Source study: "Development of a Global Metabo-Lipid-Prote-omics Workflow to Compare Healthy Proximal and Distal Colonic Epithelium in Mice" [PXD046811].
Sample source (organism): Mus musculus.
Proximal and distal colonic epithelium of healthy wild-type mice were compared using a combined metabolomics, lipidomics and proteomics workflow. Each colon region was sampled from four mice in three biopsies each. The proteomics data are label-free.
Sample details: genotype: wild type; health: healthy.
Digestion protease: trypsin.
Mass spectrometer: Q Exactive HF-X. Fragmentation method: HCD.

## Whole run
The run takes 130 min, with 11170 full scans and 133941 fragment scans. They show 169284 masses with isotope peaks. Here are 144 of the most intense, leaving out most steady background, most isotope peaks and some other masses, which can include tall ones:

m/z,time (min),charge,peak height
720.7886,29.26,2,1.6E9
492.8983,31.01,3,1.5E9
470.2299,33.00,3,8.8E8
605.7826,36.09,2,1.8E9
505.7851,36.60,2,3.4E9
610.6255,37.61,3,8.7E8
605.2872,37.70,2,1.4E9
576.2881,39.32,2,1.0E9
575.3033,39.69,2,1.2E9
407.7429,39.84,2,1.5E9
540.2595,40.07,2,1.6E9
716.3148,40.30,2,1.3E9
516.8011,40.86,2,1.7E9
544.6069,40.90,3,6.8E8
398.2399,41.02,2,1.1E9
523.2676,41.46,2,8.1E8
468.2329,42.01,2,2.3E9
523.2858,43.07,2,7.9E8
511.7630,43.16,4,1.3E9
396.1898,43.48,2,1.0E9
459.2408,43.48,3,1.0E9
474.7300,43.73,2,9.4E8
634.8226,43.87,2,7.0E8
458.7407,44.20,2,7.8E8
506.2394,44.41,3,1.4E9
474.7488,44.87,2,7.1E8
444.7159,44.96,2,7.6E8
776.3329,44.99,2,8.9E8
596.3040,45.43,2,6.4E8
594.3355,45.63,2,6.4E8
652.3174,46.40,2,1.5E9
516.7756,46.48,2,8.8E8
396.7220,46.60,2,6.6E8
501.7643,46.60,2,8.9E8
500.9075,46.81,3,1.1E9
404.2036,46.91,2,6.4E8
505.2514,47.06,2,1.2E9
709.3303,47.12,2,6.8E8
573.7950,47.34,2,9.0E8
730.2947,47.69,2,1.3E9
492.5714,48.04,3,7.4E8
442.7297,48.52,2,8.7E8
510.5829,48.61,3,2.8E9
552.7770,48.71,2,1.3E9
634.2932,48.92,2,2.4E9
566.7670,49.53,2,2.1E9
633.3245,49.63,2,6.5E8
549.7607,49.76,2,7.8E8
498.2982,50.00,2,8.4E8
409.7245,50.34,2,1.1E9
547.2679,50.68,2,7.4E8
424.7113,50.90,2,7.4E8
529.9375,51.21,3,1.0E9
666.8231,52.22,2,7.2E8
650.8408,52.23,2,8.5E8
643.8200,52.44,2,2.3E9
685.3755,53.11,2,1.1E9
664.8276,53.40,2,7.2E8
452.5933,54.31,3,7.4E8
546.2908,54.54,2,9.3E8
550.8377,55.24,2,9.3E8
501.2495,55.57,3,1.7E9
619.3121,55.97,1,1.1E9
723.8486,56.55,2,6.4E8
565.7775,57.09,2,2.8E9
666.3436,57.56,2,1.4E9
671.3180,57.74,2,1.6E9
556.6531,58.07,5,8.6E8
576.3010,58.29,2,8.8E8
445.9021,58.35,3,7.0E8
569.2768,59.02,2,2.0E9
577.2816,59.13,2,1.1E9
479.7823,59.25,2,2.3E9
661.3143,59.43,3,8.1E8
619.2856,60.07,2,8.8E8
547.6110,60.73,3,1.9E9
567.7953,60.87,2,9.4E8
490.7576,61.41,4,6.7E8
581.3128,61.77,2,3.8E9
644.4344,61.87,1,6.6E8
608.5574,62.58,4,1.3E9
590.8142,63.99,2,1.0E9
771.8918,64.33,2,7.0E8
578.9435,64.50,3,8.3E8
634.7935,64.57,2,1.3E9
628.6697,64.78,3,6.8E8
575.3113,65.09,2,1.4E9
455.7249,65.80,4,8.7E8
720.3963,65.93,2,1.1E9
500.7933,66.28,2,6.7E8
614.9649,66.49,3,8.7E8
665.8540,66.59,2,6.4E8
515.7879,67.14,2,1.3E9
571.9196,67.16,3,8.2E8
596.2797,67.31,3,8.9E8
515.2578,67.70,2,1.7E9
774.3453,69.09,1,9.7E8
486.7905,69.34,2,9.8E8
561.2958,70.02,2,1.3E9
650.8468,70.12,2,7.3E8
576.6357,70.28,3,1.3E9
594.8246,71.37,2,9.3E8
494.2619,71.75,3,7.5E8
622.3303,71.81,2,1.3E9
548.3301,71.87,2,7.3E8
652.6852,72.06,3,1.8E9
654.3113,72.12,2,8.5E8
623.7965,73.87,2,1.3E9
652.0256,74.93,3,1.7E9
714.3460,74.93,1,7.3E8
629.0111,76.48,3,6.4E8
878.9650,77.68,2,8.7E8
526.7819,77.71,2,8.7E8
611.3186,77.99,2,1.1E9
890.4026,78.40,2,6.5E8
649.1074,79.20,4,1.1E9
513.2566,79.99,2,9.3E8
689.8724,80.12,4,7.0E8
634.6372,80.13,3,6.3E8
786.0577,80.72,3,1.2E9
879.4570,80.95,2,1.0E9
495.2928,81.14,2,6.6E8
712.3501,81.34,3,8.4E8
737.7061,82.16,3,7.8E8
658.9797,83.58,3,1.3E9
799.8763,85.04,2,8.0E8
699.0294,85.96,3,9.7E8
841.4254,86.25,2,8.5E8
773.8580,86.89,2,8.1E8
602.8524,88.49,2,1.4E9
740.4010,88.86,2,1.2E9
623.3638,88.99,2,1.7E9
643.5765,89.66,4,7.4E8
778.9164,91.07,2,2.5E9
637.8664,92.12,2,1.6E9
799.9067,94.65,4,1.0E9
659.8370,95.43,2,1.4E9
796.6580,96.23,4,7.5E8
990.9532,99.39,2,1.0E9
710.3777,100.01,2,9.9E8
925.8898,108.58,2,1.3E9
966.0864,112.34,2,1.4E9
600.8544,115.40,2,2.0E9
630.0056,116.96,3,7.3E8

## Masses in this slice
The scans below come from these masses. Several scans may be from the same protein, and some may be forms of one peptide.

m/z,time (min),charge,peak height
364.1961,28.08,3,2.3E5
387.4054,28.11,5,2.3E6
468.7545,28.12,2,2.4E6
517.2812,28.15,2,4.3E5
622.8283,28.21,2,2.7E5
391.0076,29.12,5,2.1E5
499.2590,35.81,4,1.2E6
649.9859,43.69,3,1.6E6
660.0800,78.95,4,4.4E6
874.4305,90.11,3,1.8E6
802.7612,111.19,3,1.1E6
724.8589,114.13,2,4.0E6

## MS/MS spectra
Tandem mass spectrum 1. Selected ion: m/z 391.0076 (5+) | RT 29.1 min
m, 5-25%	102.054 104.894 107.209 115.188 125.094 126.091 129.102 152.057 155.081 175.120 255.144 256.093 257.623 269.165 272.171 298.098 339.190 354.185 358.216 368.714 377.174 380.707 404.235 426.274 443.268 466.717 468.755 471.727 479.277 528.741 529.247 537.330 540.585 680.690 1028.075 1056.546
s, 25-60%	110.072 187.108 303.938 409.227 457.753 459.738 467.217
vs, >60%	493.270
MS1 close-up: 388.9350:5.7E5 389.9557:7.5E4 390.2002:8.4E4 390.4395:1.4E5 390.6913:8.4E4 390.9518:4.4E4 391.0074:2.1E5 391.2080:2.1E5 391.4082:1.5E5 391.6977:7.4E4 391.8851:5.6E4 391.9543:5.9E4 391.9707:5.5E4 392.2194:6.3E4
Interpreted peaks: y(1) (175.120); y(2) (272.171); y(4) (537.330); y(4)^2 (269.165); y(7)^2 (368.714); y(8)^2 (404.235); y(9)^2 (468.755); b(2) (298.098); b(6)^2 (354.185); b(9)^2 (459.738); y(2)-NH3 (255.144); immonium E (102.054); immonium H (110.072)
Call: HC[Carbamidomethyl]PLKAPGGPEAGAAHKPR [99%]
Protein: RIKEN cDNA 2200002D01 gene (2200002D01Rik, Q9D809)

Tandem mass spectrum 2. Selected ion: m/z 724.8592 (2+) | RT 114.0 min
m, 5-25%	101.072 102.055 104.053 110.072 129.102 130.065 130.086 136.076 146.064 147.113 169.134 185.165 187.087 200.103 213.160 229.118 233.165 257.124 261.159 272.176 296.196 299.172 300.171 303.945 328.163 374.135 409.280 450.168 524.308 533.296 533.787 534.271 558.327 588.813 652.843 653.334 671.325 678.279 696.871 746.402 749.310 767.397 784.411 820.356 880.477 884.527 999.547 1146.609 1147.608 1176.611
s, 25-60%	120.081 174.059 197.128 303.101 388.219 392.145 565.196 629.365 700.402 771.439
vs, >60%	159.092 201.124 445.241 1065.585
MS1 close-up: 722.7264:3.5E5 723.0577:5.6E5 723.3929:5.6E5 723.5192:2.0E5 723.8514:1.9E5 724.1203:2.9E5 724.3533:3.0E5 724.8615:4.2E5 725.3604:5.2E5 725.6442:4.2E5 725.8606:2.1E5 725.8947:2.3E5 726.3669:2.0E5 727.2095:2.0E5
Interpreted peaks: y(1) (147.113); y(4) (388.219); y(5) (445.241); y(6) (558.327); y(7) (629.365); y(8) (700.402); y(9) (771.439); y(10) (884.527); y(11) (999.547); y(12) (1146.609); b(1) (174.059); b(2) (303.101); b(3) (450.168); b(4) (565.196); b(5) (678.279); b(6) (749.310); b(7) (820.356); y(1)-H2O (129.102); y(1)-NH3 (130.086); a(1) (146.064); int EFD-H2O (374.135); int EFD (392.145); immonium E (102.055); immonium M (104.053); immonium F (120.081); y(12)+i (1147.608)
Call: [Acetyl]-MEFDLAAALGPGSK [99%]
Protein: RIKEN cDNA 2200002D01 gene (2200002D01Rik, Q9D809)
Apparently also in the isolation window: DIPVVIDADGLWLVAQQPALIHSYHK [z=4] - b(2) (229.118); b(5) (524.308); y(4) (534.271); y(5) (671.325); y(6) (784.411); y(9) (1065.585)

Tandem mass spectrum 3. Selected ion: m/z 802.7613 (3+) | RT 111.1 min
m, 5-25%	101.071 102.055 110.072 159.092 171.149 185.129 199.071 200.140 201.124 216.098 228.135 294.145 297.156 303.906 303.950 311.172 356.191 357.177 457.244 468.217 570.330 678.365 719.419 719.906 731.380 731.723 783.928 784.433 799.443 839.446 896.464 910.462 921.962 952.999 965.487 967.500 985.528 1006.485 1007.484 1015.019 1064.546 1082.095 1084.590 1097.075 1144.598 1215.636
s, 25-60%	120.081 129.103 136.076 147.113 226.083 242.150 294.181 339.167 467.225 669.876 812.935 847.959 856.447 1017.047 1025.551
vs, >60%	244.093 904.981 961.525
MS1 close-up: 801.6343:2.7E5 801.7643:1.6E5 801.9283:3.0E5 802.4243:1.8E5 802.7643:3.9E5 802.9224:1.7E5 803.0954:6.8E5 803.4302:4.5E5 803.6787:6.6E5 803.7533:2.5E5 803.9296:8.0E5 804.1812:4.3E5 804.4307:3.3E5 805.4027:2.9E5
Interpreted peaks: y(1) (147.113); y(2) (294.181); y(3) (457.244); y(4) (570.330); y(11)^2 (669.876); y(13)^2 (783.928); y(14)^2 (847.959); y(15)^2 (904.981); y(16)^2 (961.525); y(17)^2 (1025.551); y(18)^2 (1082.095); b(2) (244.093); b(3) (357.177); y(1)-H2O (129.103); y(14)-NH3^2 (839.446); y(15)-NH3^2 (896.464); y(17)-NH3^2 (1017.047); b(2)-H2O (226.083); b(3)-H2O (339.167); b(4)-H2O (467.225); b(16)-NH3^2 (910.462); a(1) (102.055); a(2) (216.098); int AI (185.129); int NL-CO (200.140); int NL (228.135); int LQ (242.150); int NLQ (356.191); immonium Q (101.071); immonium F (120.081); immonium Y (136.076); y(13)^2+i (784.433)
Call: ENLQLNQEVGAIREELLYFK [99%]
Protein: N-acetyltaurine hydrolase (Pter, Q60866)

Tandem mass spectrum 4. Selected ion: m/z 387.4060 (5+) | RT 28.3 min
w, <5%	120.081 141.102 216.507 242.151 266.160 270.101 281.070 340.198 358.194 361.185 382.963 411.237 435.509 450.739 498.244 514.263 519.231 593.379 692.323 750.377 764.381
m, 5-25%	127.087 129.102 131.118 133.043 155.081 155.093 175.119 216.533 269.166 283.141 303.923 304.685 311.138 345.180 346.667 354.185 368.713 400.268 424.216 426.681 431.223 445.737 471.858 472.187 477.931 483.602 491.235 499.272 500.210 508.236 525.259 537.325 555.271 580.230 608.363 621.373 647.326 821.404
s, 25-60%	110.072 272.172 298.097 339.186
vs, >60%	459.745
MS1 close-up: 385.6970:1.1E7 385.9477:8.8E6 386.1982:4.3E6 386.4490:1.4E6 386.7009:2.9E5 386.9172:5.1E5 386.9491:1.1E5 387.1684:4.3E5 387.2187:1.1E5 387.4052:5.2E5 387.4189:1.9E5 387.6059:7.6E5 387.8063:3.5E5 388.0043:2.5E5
Against scan 1, this peptide measures about 18.01 Da lighter. The peaks in common include scan 1's b(2), b(6)^2, y(1), y(2), y(4), y(4)^2 and y(7)^2. Moved by the same mass, divided by the ion's charge: that scan's y(9)^2 to 459.745.
Interpreted peaks: y(1) (175.119); y(2) (272.172); y(3) (400.268); y(4) (537.325); y(4)^2 (269.166); y(5) (608.363); y(5)^2 (304.685); y(7)^2 (368.713); y(9)^2 (459.745); y(10)^3 (339.186); y(11)^3 (358.194); b(2) (298.097); b(4) (508.236); b(6)^2 (354.185); b(8)^2 (431.223); y(9)-H2O^2 (450.739); y(10)-H2O^2 (499.272); b(6)-H2O^2 (345.180); a(2) (270.101); int PG-CO (127.087); int PG (155.081); int HK (266.160); int APGG (283.141); int E[Dehydrated]AGA (311.138); immonium H (110.072); immonium C(cam) (133.043)
Call: HC[Carbamidomethyl]PLKAPGGPE[Dehydrated]AGAAHKPR [85%]
Protein: RIKEN cDNA 2200002D01 gene (2200002D01Rik, Q9D809)

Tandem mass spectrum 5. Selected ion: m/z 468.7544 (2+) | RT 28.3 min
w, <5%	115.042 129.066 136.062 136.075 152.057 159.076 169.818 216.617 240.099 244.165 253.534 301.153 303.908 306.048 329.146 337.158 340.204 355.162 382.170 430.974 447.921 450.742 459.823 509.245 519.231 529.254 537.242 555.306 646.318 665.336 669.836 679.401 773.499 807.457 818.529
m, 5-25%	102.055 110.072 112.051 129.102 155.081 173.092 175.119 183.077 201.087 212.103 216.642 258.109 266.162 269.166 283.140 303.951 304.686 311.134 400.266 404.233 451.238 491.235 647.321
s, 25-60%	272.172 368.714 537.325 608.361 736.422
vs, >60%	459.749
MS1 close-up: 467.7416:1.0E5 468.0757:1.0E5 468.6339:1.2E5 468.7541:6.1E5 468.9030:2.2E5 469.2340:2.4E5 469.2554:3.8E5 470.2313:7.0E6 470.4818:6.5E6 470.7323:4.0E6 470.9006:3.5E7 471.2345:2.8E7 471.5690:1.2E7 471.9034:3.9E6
Against scan 1, the neutral mass is about 1014.51 Da lighter. The peaks in common include scan 1's y(1), y(2), y(4), y(4)^2, y(7)^2 and y(8)^2.
Interpreted peaks: y(1) (175.119); y(2) (272.172); y(3) (400.266); y(4) (537.325); y(4)^2 (269.166); y(5) (608.361); y(5)^2 (304.686); y(6) (679.401); y(6)^2 (340.204); y(7) (736.422); y(7)^2 (368.714); y(8) (807.457); y(8)^2 (404.233); b(2) (201.087); b(3) (258.109); b(4) (329.146); b(6) (537.242); b(7) (665.336); b(2)-H2O (183.077); b(3)-H2O (240.099); b(4)-H2O (311.134); b(5)-H2O (382.170); b(6)-H2O (519.231); b(7)-H2O (647.321); a(1) (102.055); a(2) (173.092); a(4) (301.153); a(6) (509.245); parent-H2O^2 (459.749); int AG (129.066); int HK (266.162); immonium H (110.072)
Call: EAGAAHKPR [99%]
Protein: RIKEN cDNA 2200002D01 gene (2200002D01Rik, Q9D809)

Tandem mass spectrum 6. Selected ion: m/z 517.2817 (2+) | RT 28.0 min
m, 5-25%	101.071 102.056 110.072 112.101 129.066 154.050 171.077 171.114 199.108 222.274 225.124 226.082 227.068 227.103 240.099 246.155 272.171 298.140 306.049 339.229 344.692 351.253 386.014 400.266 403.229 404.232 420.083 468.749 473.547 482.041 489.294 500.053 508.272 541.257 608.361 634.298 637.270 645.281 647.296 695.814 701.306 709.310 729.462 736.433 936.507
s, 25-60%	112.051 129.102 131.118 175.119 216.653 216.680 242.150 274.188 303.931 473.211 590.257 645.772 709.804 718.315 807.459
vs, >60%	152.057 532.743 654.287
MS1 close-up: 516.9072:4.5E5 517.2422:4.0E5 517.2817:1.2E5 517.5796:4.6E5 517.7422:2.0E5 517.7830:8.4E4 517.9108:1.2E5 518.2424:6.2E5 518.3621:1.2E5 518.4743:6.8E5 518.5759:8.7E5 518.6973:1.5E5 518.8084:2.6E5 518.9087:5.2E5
Compared with scan 5, the neutral mass is about 97.05 Da heavier. The two peak together, so the shorter may have broken off the longer in the ion source. The peaks in common include scan 5's y(1), y(2), y(3), y(5), y(8) and y(8)^2. Shifted by that mass: that scan's b(2) to 298.140 (b(3) here), b(6) to 634.298 (b(7) here).
Interpreted peaks: y(1) (175.119); y(2) (272.171); y(3) (400.266); y(5) (608.361); y(8) (807.459); y(8)^2 (404.232); y(9) (936.507); y(9)^2 (468.749); b(2) (227.103); b(3) (298.140); b(7) (634.298); a(2) (199.108); parent-H2O^2 (508.272); immonium E (102.056); immonium H (110.072)
Call: PEAGAAHKPR [99%]
Protein: RIKEN cDNA 2200002D01 gene (2200002D01Rik, Q9D809)

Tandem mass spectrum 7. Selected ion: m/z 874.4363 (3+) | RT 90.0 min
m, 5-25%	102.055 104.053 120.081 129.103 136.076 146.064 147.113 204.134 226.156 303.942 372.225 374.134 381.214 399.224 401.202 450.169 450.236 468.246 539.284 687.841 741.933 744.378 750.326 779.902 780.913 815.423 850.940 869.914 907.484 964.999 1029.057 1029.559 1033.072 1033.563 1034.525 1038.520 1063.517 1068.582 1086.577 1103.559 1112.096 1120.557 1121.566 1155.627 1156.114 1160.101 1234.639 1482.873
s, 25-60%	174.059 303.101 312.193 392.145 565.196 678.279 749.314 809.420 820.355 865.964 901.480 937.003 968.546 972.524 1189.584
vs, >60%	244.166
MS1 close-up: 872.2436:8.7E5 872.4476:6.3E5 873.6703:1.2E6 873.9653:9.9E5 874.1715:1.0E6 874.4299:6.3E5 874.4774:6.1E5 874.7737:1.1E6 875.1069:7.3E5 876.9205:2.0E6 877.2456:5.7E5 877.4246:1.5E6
Compared with scan 2, this peptide measures about 1172.58 Da heavier. Recurring here: that scan's b(1), b(2), b(3), b(4), b(5), b(6), b(7) and y(1).
Interpreted peaks: y(1) (147.113); y(2) (244.166); y(11) (1063.517); y(16)^2 (780.913); y(17)^2 (809.420); y(18)^2 (865.964); y(19)^2 (901.480); y(20)^2 (937.003); y(21)^2 (972.524); y(22)^2 (1029.057); y(23)^2 (1086.577); y(24)^2 (1160.101); b(1) (174.059); b(2) (303.101); b(3) (450.169); b(4) (565.196); b(5) (678.279); b(6) (749.314); b(7) (820.355); b(15)^2 (779.902); b(22)^2 (1103.559); b(24)^2 (1189.584); y(1)-H2O (129.103); y(2)-H2O (226.156); a(1) (146.064); int EFD-H2O (374.134); int EFD (392.145); immonium E (102.055); immonium M (104.053); immonium F (120.081); y(22)^2+i (1029.559)
Call: [Acetyl]-MEFDLAAALGPGSKKPEGAGHVGDPK [99%]
Protein: RIKEN cDNA 2200002D01 gene (2200002D01Rik, Q9D809)

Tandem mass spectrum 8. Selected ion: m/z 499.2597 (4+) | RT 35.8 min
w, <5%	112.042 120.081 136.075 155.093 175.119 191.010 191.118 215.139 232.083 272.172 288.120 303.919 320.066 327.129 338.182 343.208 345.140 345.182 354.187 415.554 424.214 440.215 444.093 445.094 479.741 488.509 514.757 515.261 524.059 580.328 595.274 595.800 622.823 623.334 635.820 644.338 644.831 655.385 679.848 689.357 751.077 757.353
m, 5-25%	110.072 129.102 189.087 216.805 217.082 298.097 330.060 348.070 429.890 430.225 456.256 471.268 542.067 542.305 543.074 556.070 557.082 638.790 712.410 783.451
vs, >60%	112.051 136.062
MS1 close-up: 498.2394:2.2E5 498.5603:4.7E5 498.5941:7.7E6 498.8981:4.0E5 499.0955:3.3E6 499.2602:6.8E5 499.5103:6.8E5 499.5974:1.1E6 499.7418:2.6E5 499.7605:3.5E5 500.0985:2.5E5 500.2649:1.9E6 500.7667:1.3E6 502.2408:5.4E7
Interpreted peaks: y(1) (175.119); y(2) (272.172); y(4) (580.328); y(12)^2 (595.800); y(13)^2 (644.338); y(13)^3 (429.890); y(14)^2 (679.848); b(2) (298.097); b(6)^2 (354.187); y(13)-NH3^2 (635.820); b(6)-H2O (689.357); b(6)-H2O^2 (345.182); immonium H (110.072); y(13)^3+i (430.225)
Call: HC[Carbamidomethyl]PLKAPGGPEAGAAHK[Carbamyl]PR [35%]
Protein: RIKEN cDNA 2200002D01 gene (2200002D01Rik, Q9D809), if the peptide is right

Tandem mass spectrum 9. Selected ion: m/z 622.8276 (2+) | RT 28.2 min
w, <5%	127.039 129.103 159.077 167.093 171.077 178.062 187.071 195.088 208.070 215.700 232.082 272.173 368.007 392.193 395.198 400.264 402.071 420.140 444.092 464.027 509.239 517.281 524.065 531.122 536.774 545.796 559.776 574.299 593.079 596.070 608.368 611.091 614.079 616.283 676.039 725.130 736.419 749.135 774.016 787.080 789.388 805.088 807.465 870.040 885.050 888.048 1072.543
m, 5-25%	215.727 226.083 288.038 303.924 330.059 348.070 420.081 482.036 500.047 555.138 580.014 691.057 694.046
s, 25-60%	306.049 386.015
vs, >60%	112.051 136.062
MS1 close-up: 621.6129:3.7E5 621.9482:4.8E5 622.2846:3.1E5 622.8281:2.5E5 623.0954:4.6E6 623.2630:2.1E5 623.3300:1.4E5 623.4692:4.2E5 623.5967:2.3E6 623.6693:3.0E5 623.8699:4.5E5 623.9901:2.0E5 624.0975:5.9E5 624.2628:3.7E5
Compared with scan 6, the neutral mass is about 211.09 Da heavier. The peaks in common include scan 6's y(2), y(3), y(5) and y(8). Moved by the same mass, divided by the ion's charge: that scan's b(3) to 509.239 (b(6) here), y(9)^2 to 574.299 (y(12)^2 here).
Interpreted peaks: y(2) (272.173); y(3) (400.264); y(5) (608.368); y(7) (736.419); y(8) (807.465); y(10)^2 (517.281); y(11)^2 (545.796); y(12)^2 (574.299); b(6) (509.239)
Call: PGGPEAGAAHKPR [85%]
Protein: RIKEN cDNA 2200002D01 gene (2200002D01Rik, Q9D809)

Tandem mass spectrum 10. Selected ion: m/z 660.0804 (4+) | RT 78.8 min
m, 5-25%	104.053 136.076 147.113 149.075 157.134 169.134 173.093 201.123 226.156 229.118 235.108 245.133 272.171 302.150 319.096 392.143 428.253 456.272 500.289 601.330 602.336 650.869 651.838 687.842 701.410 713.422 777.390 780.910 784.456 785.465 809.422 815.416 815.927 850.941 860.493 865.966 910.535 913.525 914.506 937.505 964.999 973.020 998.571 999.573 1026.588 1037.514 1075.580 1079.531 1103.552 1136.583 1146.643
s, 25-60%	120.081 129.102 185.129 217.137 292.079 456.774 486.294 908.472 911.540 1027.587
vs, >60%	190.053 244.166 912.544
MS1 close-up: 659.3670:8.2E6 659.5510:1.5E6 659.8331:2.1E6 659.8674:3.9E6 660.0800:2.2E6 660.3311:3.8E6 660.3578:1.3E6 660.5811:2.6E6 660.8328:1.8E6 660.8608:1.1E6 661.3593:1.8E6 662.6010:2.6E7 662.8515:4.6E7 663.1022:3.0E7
Against scan 7, this peptide measures about 16.01 Da heavier. Shared peaks include scan 7's y(1), y(2), y(16)^2, y(17)^2 and y(18)^2.
Interpreted peaks: y(1) (147.113); y(2) (244.166); y(16)^2 (780.910); y(17)^2 (809.422); y(18)^2 (865.966); y(19)^3 (601.330); b(1) (190.053); b(2) (319.096); y(1)-H2O (129.102); y(2)-H2O (226.156); int EFD (392.143); immonium M (104.053); immonium F (120.081)
Call: [Acetyl]-M[Oxidation]EFDLAAALGPGSKKPEGAGHVGDPK [90%]
Protein: RIKEN cDNA 2200002D01 gene (2200002D01Rik, Q9D809)
Apparently also in the isolation window: MC[Carbamidomethyl]LEANIPLEK [z=2] - b(2) (292.079); y(4) (486.294); y(6) (713.422); y(7) (784.456); y(9) (1026.588)

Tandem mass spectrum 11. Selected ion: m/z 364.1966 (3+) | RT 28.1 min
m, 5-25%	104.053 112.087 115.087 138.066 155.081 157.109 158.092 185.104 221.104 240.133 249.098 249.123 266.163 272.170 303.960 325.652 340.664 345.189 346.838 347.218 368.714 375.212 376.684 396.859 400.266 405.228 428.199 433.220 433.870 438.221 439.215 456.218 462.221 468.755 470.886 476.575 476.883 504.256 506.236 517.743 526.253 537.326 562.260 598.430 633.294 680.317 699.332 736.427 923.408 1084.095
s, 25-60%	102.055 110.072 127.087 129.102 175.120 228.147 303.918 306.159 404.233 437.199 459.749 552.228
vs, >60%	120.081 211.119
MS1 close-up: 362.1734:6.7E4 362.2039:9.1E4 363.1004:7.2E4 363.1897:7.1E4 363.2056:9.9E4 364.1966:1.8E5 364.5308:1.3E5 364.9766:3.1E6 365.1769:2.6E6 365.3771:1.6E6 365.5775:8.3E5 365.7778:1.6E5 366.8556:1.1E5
Relative to scan 6, the neutral mass is about 57.02 Da heavier. The peaks in common include scan 6's y(1), y(2), y(3), y(8)^2 and y(9)^2.
Interpreted peaks: y(1) (175.120); y(2) (272.170); y(3) (400.266); y(4) (537.326); y(7) (736.427); y(7)^2 (368.714); y(8)^2 (404.233); y(9)^2 (468.755); y(10)^3 (345.189); b(2) (155.081); y(1)-H2O (157.109); y(1)-NH3 (158.092); y(9)-H2O^2 (459.749); a(2) (127.087); immonium E (102.055); immonium H (110.072); immonium R-NH3 (112.087)
Call: GPEAGAAHKPR [99%]
Protein: RIKEN cDNA 2200002D01 gene (2200002D01Rik, Q9D809)

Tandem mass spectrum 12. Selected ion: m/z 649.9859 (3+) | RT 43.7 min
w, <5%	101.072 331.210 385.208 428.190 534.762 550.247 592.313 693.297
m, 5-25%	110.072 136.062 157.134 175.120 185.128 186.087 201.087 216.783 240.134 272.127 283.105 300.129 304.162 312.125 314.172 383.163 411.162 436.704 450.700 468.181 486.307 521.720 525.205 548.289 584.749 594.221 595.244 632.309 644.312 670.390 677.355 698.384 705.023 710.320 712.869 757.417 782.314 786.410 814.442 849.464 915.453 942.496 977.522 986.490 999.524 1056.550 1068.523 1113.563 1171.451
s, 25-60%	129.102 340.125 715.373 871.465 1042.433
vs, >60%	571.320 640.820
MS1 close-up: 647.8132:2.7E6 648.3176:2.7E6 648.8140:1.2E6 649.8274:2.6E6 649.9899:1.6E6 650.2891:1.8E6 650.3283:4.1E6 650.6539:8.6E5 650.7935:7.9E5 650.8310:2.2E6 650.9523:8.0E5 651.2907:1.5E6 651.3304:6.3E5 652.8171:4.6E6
Interpreted peaks: y(1) (175.120); y(7) (849.464); y(8) (977.522); y(12)^2 (677.355); y(13)^2 (712.869); b(6) (595.244); b(9)^2 (450.700); b(11)^2 (550.247); b(12)-H2O^2 (584.749); a(2) (101.072); parent-NH3^3 (644.312); immonium H (110.072)
Call: AGEEHAPAHAQSFLAQQR [90%]
Protein: Protein Hook homolog 2 (Hook2, Q7TMK6)

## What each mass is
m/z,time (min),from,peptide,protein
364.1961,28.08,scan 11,GPEAGAAHKPR,RIKEN cDNA 2200002D01 gene (Q9D809)
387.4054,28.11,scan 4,HC[Carbamidomethyl]PLKAPGGPE[Dehydrated]AGAAHKPR,RIKEN cDNA 2200002D01 gene (Q9D809)
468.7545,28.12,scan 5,EAGAAHKPR,RIKEN cDNA 2200002D01 gene (Q9D809)
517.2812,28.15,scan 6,PEAGAAHKPR,RIKEN cDNA 2200002D01 gene (Q9D809)
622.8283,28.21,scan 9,PGGPEAGAAHKPR,RIKEN cDNA 2200002D01 gene (Q9D809)
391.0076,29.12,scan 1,HC[Carbamidomethyl]PLKAPGGPEAGAAHKPR,RIKEN cDNA 2200002D01 gene (Q9D809)
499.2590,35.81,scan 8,HC[Carbamidomethyl]PLKAPGGPEAGAAHK[Carbamyl]PR (only a guess),"RIKEN cDNA 2200002D01 gene (Q9D809), if the peptide is right"
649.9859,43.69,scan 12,AGEEHAPAHAQSFLAQQR,Hook2
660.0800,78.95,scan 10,[Acetyl]-M[Oxidation]EFDLAAALGPGSKKPEGAGHVGDPK,RIKEN cDNA 2200002D01 gene (Q9D809)
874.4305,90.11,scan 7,[Acetyl]-MEFDLAAALGPGSKKPEGAGHVGDPK,RIKEN cDNA 2200002D01 gene (Q9D809)
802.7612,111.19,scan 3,ENLQLNQEVGAIREELLYFK,Pter
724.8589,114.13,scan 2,[Acetyl]-MEFDLAAALGPGSK,RIKEN cDNA 2200002D01 gene (Q9D809)

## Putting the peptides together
- Scans 1, 2, 4, 5, 6, 7, 9, 10 and 11: 7 peptides of RIKEN cDNA 2200002D01 gene (2200002D01Rik, Q9D809). These scans cover residues 1-45 of its 114 residues. Scan 8 may belong here too.